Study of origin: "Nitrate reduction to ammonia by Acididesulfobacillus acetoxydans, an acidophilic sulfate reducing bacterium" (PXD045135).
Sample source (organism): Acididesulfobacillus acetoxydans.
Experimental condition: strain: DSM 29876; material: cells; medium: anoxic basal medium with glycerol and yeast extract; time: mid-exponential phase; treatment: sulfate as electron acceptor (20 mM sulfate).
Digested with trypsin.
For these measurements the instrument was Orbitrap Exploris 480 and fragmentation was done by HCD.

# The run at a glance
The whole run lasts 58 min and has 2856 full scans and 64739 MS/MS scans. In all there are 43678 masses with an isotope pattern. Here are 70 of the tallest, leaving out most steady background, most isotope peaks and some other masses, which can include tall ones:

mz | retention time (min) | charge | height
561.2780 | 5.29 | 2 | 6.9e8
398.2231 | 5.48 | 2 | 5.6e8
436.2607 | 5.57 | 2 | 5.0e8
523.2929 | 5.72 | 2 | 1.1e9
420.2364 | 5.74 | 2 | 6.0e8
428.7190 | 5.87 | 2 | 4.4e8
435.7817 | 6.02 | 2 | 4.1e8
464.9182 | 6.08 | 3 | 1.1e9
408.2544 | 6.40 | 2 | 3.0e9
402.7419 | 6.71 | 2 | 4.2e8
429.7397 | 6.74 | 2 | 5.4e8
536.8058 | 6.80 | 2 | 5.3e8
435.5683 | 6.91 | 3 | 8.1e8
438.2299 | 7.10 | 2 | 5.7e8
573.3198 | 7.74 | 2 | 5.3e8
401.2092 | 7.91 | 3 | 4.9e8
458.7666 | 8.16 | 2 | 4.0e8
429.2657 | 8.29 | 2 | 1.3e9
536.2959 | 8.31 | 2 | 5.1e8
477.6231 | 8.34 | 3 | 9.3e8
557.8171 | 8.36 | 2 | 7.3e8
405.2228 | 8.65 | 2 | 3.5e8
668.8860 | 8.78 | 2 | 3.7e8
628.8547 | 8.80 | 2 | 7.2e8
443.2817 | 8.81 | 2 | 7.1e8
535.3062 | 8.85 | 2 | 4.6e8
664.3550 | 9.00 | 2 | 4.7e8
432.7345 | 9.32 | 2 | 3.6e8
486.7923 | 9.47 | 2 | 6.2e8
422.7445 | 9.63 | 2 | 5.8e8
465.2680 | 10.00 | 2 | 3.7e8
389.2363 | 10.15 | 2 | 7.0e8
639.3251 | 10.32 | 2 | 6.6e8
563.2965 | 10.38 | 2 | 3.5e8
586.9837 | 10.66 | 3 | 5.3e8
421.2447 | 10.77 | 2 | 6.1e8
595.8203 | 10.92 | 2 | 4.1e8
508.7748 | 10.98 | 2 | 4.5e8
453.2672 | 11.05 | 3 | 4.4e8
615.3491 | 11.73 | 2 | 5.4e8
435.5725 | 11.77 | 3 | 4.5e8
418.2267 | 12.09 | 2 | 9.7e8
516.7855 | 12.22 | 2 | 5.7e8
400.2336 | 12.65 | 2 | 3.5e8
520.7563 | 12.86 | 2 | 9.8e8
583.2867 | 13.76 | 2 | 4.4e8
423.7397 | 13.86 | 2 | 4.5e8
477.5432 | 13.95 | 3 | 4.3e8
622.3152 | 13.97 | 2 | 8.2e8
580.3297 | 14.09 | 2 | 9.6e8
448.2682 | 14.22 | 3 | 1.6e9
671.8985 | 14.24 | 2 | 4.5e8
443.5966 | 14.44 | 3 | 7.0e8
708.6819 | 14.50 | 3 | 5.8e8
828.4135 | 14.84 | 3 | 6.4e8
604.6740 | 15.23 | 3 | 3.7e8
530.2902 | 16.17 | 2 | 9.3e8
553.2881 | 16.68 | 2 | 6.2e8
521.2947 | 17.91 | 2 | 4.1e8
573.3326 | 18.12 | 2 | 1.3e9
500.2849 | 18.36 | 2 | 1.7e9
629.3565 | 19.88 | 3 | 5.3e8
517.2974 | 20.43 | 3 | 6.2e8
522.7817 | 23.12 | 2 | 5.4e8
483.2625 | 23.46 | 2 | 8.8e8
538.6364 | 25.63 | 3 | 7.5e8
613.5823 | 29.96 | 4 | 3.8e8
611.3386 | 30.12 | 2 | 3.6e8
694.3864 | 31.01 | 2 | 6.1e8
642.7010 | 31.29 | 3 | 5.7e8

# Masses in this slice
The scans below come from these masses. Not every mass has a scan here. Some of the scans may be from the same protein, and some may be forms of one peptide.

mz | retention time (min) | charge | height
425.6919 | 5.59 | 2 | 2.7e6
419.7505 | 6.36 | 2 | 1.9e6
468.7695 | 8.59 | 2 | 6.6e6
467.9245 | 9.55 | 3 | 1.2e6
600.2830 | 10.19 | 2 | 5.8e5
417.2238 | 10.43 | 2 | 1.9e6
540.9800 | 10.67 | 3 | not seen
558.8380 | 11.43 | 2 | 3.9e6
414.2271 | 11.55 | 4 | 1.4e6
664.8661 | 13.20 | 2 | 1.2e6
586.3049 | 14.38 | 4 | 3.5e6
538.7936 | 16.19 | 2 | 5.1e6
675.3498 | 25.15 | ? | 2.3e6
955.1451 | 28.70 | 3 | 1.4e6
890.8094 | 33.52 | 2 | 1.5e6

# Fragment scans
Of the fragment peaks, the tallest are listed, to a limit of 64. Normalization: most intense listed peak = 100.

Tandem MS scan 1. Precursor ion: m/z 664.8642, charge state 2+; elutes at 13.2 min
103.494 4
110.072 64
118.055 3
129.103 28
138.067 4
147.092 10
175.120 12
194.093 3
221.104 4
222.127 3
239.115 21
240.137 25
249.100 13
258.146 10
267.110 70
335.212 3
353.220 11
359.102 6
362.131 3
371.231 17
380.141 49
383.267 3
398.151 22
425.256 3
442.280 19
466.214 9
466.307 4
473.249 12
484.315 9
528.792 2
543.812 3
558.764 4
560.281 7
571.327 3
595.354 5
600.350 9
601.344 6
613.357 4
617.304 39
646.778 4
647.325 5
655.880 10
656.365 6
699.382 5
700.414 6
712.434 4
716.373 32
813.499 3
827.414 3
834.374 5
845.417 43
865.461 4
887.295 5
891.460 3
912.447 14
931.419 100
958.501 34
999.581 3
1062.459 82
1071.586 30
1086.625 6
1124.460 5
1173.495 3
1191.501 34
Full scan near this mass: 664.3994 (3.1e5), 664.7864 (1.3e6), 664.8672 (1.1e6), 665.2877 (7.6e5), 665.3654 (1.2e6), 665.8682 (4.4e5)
Best candidate: EKLLEVGSPNSR
Estimated probability: 99%
Source protein: Glycosyl transferase, family 1 (DEACI_0194, A0A8S0W1M8)
Matched peaks: 175.12 y1 | 473.25 y4 | 560.28 y5 | 617.30 y6 | 716.37 y7 | 845.42 y8 | 958.50 y9 | 1071.59 y10 | 600.35 y11++ | 258.15 b2 | 371.23 b3 | 484.32 b4 | 613.36 b5 | 712.43 b6 | 240.14 b2-H2O | 353.22 b3-H2O | 466.31 b4-H2O | 595.35 b5-H2O

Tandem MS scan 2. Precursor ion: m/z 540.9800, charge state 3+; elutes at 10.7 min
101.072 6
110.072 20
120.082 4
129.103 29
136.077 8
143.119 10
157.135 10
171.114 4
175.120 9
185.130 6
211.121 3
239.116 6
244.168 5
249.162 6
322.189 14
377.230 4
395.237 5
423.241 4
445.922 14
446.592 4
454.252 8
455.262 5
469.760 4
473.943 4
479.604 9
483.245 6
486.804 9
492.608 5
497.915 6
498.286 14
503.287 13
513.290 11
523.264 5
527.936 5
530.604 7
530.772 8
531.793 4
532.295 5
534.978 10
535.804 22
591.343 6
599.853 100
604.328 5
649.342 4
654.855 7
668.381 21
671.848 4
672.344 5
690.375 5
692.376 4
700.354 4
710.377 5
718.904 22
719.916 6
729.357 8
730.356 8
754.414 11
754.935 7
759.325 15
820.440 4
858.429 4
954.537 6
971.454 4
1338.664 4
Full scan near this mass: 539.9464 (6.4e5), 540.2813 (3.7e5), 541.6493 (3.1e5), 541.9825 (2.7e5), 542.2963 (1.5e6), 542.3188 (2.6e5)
Best candidate: LATHPELRTELGRK
Estimated probability: 90%
Source protein: Glycosyl transferase, family 1 (DEACI_0194, A0A8S0W1M8)
Matched peaks: 486.80 y8++ | 599.85 y10++ | 668.38 y11++ | 445.92 y11+++ | 718.90 y12++ | 479.60 y12+++ | 754.41 y13++ | 503.29 y13+++ | 185.13 b2 | 423.24 b4 | 649.34 b6 | 129.10 y1-H2O | 591.34 y10-NH3++ | 157.14 a2 | 534.98 precursor-H2O+++ | 110.07 imm H

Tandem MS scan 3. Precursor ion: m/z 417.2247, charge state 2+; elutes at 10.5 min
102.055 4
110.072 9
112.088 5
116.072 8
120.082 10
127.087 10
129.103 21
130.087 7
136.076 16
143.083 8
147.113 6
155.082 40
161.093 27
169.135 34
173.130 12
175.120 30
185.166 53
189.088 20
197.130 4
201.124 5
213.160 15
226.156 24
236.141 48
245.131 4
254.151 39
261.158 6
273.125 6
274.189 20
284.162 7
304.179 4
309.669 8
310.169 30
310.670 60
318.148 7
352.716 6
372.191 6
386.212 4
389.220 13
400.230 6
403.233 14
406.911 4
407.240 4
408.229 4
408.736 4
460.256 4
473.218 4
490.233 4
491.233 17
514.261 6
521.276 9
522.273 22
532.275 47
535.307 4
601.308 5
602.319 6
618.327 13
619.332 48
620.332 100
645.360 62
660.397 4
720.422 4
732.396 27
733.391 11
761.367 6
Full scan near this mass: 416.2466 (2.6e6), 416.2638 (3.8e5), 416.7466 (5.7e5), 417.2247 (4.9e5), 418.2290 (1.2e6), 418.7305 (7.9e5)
Best candidate: TSLEEVR
Estimated probability: 99%
Source protein: Glycosyl transferase, family 1 (DEACI_0194, A0A8S0W1M8)
Matched peaks: 175.12 y1 | 274.19 y2 | 403.23 y3 | 532.28 y4 | 645.36 y5 | 732.40 y6 | 189.09 b2 | 514.26 y4-H2O | 284.16 b3-H2O | 161.09 a2 | 102.06 imm E | 112.09 imm R-NH3

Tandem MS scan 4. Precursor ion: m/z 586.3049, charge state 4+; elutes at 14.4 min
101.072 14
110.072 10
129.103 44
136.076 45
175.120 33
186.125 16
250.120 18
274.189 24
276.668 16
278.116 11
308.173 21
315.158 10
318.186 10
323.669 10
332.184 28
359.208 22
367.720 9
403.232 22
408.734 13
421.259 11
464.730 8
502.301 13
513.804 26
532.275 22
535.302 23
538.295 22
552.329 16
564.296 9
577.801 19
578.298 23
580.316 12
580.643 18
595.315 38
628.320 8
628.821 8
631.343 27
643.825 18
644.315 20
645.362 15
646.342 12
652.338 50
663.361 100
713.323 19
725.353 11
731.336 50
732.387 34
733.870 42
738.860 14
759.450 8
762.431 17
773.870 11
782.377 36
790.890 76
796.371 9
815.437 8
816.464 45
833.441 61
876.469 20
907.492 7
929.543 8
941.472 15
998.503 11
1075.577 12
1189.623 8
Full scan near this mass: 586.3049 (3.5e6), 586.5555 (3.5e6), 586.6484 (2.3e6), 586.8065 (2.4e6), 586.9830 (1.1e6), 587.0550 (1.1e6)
Compared with scan 3, the neutral mass is about 1508.76 Da heavier. Shared peaks include that scan's y1, y2, y3, y4, y5 and y6.
Best candidate: VAHINQVNYNNGGKTSLEEVR
Estimated probability: 99%
Source protein: Glycosyl transferase, family 1 (DEACI_0194, A0A8S0W1M8)
Matched peaks: 175.12 y1 | 274.19 y2 | 403.23 y3 | 532.28 y4 | 645.36 y5 | 732.39 y6 | 833.44 y7 | 1075.58 y10 | 538.30 y10++ | 1189.62 y11 | 595.32 y11++ | 652.34 y12++ | 733.87 y13++ | 790.89 y14++ | 308.17 b3 | 421.26 b4 | 535.30 b5 | 663.36 b6 | 332.18 b6++ | 762.43 b7 | 876.47 b8 | 815.44 y7-H2O | 643.83 y12-NH3++ | 725.35 y13-NH3++ | 782.38 y14-NH3++ | 323.67 b6-NH3++ | 186.13 internal-GK | 250.12 internal-NY-CO | 278.12 internal-NY | 101.07 imm Q | 110.07 imm H | 136.08 imm Y
Probable second peptide in the scan: ARESEASPLGKEVLDR, charge 3, m/z 586.31; its peaks: 502.30 y4 | 631.34 y5 | 731.34 b7 | 816.46 y7 | 929.54 y8 | 941.47 b9

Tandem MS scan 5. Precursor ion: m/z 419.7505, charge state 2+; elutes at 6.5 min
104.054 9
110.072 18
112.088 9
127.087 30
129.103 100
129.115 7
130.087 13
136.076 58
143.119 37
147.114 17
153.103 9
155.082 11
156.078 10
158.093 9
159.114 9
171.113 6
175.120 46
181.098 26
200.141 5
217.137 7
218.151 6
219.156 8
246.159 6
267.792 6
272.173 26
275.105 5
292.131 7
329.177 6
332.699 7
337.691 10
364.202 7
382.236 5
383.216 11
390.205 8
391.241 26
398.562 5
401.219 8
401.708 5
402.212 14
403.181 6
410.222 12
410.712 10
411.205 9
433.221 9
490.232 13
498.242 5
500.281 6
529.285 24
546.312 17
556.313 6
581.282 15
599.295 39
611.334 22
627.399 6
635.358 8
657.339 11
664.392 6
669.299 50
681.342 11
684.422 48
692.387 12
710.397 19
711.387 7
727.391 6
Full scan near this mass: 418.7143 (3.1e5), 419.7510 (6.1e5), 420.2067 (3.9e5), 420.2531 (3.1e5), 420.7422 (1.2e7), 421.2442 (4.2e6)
Best candidate: KVIDHAR
Estimated probability: 99%
Source protein: Glycosyl transferase, family 1 (DEACI_0194, A0A8S0W1M8)
Matched peaks: 175.12 y1 | 246.16 y2 | 383.22 y3 | 498.24 y4 | 611.33 y5 | 710.40 y6 | 664.39 b6 | 332.70 b6++ | 158.09 y1-NH3 | 692.39 y6-H2O | 110.07 imm H | 112.09 imm R-NH3 | 129.12 imm R

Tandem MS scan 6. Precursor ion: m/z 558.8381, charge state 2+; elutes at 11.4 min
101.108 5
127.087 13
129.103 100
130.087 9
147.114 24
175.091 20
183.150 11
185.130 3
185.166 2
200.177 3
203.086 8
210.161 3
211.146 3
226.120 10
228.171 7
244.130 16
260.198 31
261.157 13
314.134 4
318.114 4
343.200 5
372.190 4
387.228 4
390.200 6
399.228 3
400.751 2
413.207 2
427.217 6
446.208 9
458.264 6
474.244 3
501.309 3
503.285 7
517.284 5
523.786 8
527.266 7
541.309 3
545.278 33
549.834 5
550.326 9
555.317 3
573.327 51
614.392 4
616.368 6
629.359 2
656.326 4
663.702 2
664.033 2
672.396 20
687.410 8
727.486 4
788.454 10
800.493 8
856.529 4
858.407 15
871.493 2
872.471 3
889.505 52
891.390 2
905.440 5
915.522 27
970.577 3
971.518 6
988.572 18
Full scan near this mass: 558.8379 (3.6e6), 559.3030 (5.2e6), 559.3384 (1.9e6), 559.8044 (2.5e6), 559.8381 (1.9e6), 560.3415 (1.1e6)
Best candidate: KVTTALLENK
Estimated probability: 99%
Source protein: UPF0251 protein DEACI_1021 (DEACI_1021, A0A8S0W262)
Matched peaks: 147.11 y1 | 261.16 y2 | 390.20 y3 | 503.29 y4 | 616.37 y5 | 687.41 y6 | 788.45 y7 | 889.51 y8 | 988.57 y9 | 228.17 b2 | 501.31 b5 | 614.39 b6 | 856.53 b8 | 129.10 y1-H2O | 130.09 y1-NH3 | 244.13 y2-NH3 | 372.19 y3-H2O | 871.49 y8-H2O | 872.47 y8-NH3 | 210.16 b2-H2O | 211.15 b2-NH3 | 101.11 a1 | 200.18 a2 | 549.83 precursor-H2O++ | 550.33 precursor-NH3++ | 387.23 internal-TTAL
Probable second peptide in the scan: AMDKVPTDIK, charge 2, m/z 559.30; its peaks: 203.09 b2 | 260.20 y2 | 318.11 b3 | 446.21 b4 | 545.28 b5 | 573.33 y5 | 672.40 y6 | 800.49 y7 | 858.41 b8 | 915.52 y8

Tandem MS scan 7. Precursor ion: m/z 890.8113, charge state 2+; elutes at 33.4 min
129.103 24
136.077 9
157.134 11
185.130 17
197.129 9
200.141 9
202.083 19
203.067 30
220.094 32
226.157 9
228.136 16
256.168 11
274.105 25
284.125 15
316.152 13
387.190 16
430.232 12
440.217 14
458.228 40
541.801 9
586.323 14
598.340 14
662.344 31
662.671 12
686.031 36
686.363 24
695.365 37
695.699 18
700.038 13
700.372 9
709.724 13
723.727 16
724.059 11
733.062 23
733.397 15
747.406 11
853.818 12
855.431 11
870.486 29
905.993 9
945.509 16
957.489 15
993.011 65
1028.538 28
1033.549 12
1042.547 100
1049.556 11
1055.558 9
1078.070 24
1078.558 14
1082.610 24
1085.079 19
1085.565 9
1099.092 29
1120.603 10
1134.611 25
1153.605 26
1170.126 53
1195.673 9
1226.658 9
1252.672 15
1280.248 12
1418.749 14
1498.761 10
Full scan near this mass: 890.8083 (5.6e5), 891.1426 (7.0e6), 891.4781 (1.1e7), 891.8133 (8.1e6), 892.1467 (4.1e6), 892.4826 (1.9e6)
Best candidate: unidentified
A peptide near this m/z would explain some peaks: TGDLAKPGDKVLGTKEMGDAVLAALNS, charge 3, m/z 891.14; its peaks: 220.09 y2 | 274.11 b3 | 387.19 b4 | 458.23 b5 | 586.32 b6 | 1195.67 b12

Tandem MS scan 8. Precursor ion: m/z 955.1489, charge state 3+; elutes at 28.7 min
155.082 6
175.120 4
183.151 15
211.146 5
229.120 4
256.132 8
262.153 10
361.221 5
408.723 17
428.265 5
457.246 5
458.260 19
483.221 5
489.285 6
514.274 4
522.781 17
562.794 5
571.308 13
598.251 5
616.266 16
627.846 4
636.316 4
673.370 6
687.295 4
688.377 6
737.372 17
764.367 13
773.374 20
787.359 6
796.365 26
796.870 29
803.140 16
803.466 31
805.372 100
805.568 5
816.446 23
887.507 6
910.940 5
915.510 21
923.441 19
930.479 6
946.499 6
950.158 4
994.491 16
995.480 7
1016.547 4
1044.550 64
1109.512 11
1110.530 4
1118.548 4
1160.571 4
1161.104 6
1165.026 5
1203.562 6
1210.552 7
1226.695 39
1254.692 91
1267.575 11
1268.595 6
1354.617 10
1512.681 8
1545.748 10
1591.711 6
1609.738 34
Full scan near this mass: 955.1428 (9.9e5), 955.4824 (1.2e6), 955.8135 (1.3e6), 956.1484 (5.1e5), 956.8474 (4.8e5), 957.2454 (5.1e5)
Best candidate: SARLPYQVEPIPGTSGTDAWTM(ox)QVSR
Estimated probability: 99%
Source protein: Peptidase M42, domain 2 (DEACI_2551, A0A8S0WZA5)
Matched peaks: 175.12 y1 | 262.15 y2 | 361.22 y3 | 489.29 y4 | 636.32 y5 | 737.37 y6 | 923.44 y7 | 994.49 y8 | 1109.51 y9 | 1210.55 y10 | 1267.58 y11 | 1354.62 y12 | 1512.68 y14 | 1609.74 y15 | 805.37 y15++ | 428.27 b4 | 688.38 b6 | 816.45 b7 | 408.72 b7++ | 915.51 b8 | 458.26 b8++ | 1044.55 b9 | 522.78 b9++ | 571.31 b10++ | 1254.69 b11 | 627.85 b11++ | 673.37 y6-CH4SO | 930.48 y8-CH4SO | 1545.75 y15-CH4SO | 1591.71 y15-H2O | 773.37 y15-CH4SO++ | 796.37 y15-H2O++ | 796.87 y15-NH3++ | 514.27 b9-NH3++ | 562.79 b10-NH3++ | 1226.70 a11 | 155.08 internal-PG | 183.15 internal-LP-CO | 211.15 internal-LP | 229.12 internal-VE | 256.13 internal-PGT

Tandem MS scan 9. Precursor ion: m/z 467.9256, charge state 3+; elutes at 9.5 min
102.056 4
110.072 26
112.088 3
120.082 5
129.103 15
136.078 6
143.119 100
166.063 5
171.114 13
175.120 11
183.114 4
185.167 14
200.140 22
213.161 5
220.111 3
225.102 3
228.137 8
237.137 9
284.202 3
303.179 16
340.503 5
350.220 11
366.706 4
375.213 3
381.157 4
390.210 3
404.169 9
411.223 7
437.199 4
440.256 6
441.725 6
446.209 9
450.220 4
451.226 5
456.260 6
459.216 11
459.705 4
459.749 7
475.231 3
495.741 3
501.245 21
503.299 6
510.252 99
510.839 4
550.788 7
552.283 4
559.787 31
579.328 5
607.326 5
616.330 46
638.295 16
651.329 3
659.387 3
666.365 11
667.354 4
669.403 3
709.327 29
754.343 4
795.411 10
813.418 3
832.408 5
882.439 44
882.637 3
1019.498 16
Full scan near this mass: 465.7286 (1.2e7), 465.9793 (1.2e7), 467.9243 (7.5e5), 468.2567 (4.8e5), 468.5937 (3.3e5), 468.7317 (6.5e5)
Best candidate: GIIVHSEYAREK
Estimated probability: 99%
Source protein: Glycosyl transferase, family 1 (DEACI_0194, A0A8S0W1M8)
Matched peaks: 503.30 y4 | 666.37 y5 | 795.41 y6 | 882.44 y7 | 441.73 y7++ | 1019.50 y8 | 510.25 y8++ | 559.79 y9++ | 616.33 y10++ | 411.22 y10+++ | 171.11 b2 | 284.20 b3 | 129.10 y1-H2O | 501.25 y8-H2O++ | 550.79 y9-H2O++ | 607.33 y10-H2O++ | 143.12 a2 | 185.17 internal-IV-CO | 213.16 internal-IV | 225.10 internal-HS | 237.14 internal-VH | 350.22 internal-IVH | 102.06 imm E | 110.07 imm H | 112.09 imm R-NH3 | 136.08 imm Y

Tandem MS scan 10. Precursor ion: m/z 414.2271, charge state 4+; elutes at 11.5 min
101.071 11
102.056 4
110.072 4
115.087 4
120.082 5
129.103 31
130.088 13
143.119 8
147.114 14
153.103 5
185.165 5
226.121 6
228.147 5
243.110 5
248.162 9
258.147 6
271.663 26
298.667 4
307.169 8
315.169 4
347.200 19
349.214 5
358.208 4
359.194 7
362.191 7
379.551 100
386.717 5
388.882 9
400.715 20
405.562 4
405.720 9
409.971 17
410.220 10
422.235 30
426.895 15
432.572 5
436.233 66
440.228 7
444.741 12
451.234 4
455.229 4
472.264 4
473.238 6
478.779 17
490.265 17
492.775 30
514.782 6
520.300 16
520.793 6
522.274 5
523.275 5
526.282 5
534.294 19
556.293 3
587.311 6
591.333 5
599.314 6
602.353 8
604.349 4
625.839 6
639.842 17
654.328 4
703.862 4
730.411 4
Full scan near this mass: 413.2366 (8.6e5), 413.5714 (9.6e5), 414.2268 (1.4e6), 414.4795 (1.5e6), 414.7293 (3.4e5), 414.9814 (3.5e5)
Best candidate: RAPDRGFALT(-h2o)PNQTK
Estimated probability: 90%
Source protein: Urocanate hydratase (hutU, A0A8S0W209)
Matched peaks: 147.11 y1 | 248.16 y2 | 490.27 y4 | 405.56 y11+++ | 228.15 b2 | 440.23 b4 | 298.67 b5++ | 400.72 b7++ | 436.23 b8++ | 492.78 b9++ | 534.29 b10++ | 388.88 b11+++ | 639.84 b12++ | 426.90 b12+++ | 129.10 y1-H2O | 130.09 y1-NH3 | 358.21 y3-H2O | 359.19 y3-NH3 | 473.24 y4-NH3 | 409.97 precursor-NH3++++ | 243.11 internal-NQ | 101.07 imm Q | 120.08 imm F | 410.22 precursor-NH3++++ iso1

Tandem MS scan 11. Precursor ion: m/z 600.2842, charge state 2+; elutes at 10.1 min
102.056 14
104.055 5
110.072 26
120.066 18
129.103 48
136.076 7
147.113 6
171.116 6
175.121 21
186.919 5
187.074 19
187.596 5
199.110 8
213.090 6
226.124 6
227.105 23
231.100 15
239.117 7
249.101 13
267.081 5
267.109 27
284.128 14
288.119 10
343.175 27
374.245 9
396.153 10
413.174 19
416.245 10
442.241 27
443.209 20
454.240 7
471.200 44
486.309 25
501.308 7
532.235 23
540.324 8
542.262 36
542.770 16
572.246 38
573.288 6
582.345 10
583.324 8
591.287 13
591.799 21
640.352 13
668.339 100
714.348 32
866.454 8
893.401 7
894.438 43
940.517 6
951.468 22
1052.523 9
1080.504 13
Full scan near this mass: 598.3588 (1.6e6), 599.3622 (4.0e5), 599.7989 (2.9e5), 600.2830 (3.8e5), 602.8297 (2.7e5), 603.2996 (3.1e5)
Best candidate: RADVPEPEGET
Estimated probability: 99%
Source protein: DUF951 domain-containing protein (DEACI_0420, A0A8S0WE27)
Matched peaks: 120.07 y1 | 532.24 y5 | 343.18 b3 | 442.24 b4 | 668.34 b6 | 894.44 b8 | 951.47 b9 | 1080.50 b10 | 102.06 y1-H2O | 231.10 y2-H2O | 288.12 y3-H2O | 284.13 internal-PEG

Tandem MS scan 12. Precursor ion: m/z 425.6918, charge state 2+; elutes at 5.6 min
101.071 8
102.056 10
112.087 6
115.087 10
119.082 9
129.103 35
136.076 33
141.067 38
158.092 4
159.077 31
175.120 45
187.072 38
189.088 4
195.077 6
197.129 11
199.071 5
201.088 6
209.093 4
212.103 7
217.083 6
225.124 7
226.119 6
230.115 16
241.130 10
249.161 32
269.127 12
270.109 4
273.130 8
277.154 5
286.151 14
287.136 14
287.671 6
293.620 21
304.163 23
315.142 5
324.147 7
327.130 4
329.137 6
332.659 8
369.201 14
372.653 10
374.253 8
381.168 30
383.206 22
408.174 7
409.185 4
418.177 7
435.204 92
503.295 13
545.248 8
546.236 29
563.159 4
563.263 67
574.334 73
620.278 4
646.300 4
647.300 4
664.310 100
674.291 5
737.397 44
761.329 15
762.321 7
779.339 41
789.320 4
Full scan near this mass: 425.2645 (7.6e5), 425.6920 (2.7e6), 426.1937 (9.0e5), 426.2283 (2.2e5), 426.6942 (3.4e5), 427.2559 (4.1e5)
Best candidate: ADTQMER
Estimated probability: 99%
Source protein: Peptidase M42, domain 2 (DEACI_2551, A0A8S0WZA5)
Matched peaks: 175.12 y1 | 304.16 y2 | 435.20 y3 | 563.26 y4 | 664.31 y5 | 332.66 y5++ | 779.34 y6 | 187.07 b2 | 158.09 y1-NH3 | 286.15 y2-H2O | 287.14 y2-NH3 | 418.18 y3-NH3 | 545.25 y4-H2O | 546.24 y4-NH3 | 273.13 y4-H2O++ | 646.30 y5-H2O | 324.15 y5-NH3++ | 761.33 y6-H2O | 381.17 y6-H2O++ | 270.11 b3-H2O | 159.08 a2 | 189.09 internal-DT-CO | 199.07 internal-DT-H2O | 212.10 internal-TQ-H2O | 217.08 internal-DT | 230.12 internal-TQ | 101.07 imm Q | 102.06 imm E | 112.09 imm R-NH3
Probable second peptide in the scan: IYAEAKR, charge 2, m/z 425.75; its peaks: 277.15 b2 | 374.25 y3 | 503.30 y4 | 574.33 y5 | 737.40 y6

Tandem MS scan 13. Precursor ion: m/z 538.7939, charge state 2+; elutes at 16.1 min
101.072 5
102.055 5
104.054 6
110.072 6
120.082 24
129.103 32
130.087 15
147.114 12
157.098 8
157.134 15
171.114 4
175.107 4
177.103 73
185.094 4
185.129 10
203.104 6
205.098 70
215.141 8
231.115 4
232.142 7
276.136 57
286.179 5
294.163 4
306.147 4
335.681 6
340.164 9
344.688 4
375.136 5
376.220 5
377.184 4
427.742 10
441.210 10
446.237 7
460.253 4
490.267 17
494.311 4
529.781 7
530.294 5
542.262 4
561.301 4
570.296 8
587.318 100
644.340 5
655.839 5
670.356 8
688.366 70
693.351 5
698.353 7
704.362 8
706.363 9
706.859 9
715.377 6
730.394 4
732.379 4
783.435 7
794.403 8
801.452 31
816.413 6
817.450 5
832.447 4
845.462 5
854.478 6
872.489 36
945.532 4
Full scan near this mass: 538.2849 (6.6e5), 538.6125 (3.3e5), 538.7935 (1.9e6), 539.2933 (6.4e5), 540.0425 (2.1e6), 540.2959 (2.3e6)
Best candidate: GFALTPNQTK
Estimated probability: 99%
Source protein: Urocanate hydratase (hutU, A0A8S0W209)
Matched peaks: 147.11 y1 | 376.22 y3 | 294.16 y5++ | 688.37 y6 | 344.69 y6++ | 801.45 y7 | 872.49 y8 | 205.10 b2 | 276.14 b3 | 490.27 b5 | 587.32 b6 | 129.10 y1-H2O | 130.09 y1-NH3 | 570.30 y5-NH3 | 670.36 y6-H2O | 335.68 y6-H2O++ | 783.44 y7-H2O | 854.48 y8-H2O | 427.74 y8-H2O++ | 177.10 a2 | 157.13 internal-AL-CO | 185.13 internal-AL | 215.14 internal-LT | 286.18 internal-ALT | 340.16 internal-PNQ | 441.21 internal-TPNQ | 101.07 imm Q | 120.08 imm F

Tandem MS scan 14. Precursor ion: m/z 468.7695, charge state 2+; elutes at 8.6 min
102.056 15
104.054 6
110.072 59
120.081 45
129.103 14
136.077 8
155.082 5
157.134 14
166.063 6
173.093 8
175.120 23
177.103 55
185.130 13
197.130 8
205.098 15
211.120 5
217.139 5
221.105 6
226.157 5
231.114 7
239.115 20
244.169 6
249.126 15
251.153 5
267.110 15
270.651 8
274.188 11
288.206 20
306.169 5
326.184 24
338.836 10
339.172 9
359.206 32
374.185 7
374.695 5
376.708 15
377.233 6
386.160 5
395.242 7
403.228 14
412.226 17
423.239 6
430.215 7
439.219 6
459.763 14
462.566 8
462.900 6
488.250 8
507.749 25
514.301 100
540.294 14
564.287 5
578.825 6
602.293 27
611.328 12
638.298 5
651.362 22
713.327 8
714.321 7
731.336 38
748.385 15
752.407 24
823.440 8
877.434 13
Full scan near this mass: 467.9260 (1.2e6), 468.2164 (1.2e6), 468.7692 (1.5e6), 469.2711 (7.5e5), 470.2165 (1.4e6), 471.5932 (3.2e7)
Relative to scan 2, this peptide measures about 684.39 Da lighter. Recurring here: scan 2's b2 and b4. Moved by the same mass, divided by the ion's charge: scan 2's y11++ to 326.18 (y5++ here), y12++ to 376.71 (y6++ here), y13++ to 412.23 (y7++ here).
Best candidate: LATHPELR
Estimated probability: 99%
Source protein: Glycosyl transferase, family 1 (DEACI_0194, A0A8S0W1M8)
Matched peaks: 175.12 y1 | 288.21 y2 | 514.30 y4 | 651.36 y5 | 326.18 y5++ | 752.41 y6 | 376.71 y6++ | 823.44 y7 | 412.23 y7++ | 185.13 b2 | 423.24 b4 | 157.13 a2 | 395.24 a4 | 459.76 precursor-H2O++ | 102.06 imm E | 110.07 imm H
Probable second peptide in the scan: GFENEPSR, charge 2, m/z 468.22; its peaks: 205.10 b2 | 359.21 y3 | 488.25 y4 | 602.29 y5 | 731.34 y6

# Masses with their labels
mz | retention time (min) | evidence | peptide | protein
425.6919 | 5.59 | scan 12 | ADTQMER | Peptidase M42, domain 2 (A0A8S0WZA5)
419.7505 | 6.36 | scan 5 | KVIDHAR | Glycosyl transferase, family 1 (A0A8S0W1M8)
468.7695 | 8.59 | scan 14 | LATHPELR | Glycosyl transferase, family 1 (A0A8S0W1M8)
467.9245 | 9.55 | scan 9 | GIIVHSEYAREK | Glycosyl transferase, family 1 (A0A8S0W1M8)
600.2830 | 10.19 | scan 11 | RADVPEPEGET | DUF951 domain-containing protein (A0A8S0WE27)
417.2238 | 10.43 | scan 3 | TSLEEVR | Glycosyl transferase, family 1 (A0A8S0W1M8)
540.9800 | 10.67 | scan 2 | LATHPELRTELGRK | Glycosyl transferase, family 1 (A0A8S0W1M8)
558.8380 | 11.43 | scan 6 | KVTTALLENK | UPF0251 protein DEACI_1021 (A0A8S0W262)
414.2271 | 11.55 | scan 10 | RAPDRGFALT(-h2o)PNQTK | hutU
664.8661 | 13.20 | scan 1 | EKLLEVGSPNSR | Glycosyl transferase, family 1 (A0A8S0W1M8)
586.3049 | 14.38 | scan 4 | VAHINQVNYNNGGKTSLEEVR | Glycosyl transferase, family 1 (A0A8S0W1M8)
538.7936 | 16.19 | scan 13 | GFALTPNQTK | hutU
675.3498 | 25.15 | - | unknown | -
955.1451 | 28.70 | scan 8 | SARLPYQVEPIPGTSGTDAWTM(ox)QVSR | Peptidase M42, domain 2 (A0A8S0WZA5)
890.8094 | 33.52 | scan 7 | unknown | -

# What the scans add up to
- Scans 1, 2, 3, 4, 5, 9 and 14: 7 peptides of Glycosyl transferase, family 1 (DEACI_0194, A0A8S0W1M8). These scans cover residues 51-57, 168-210 and 357-370 of its 436 residues.
- Scans 8 and 12: 2 peptides of Peptidase M42, domain 2 (DEACI_2551, A0A8S0WZA5). These scans cover residues 2-8 and 276-301 of its 352 residues.
- Scans 10 and 13: 2 peptides of Urocanate hydratase (hutU, A0A8S0W209). These scans cover residues 34-48 of its 679 residues.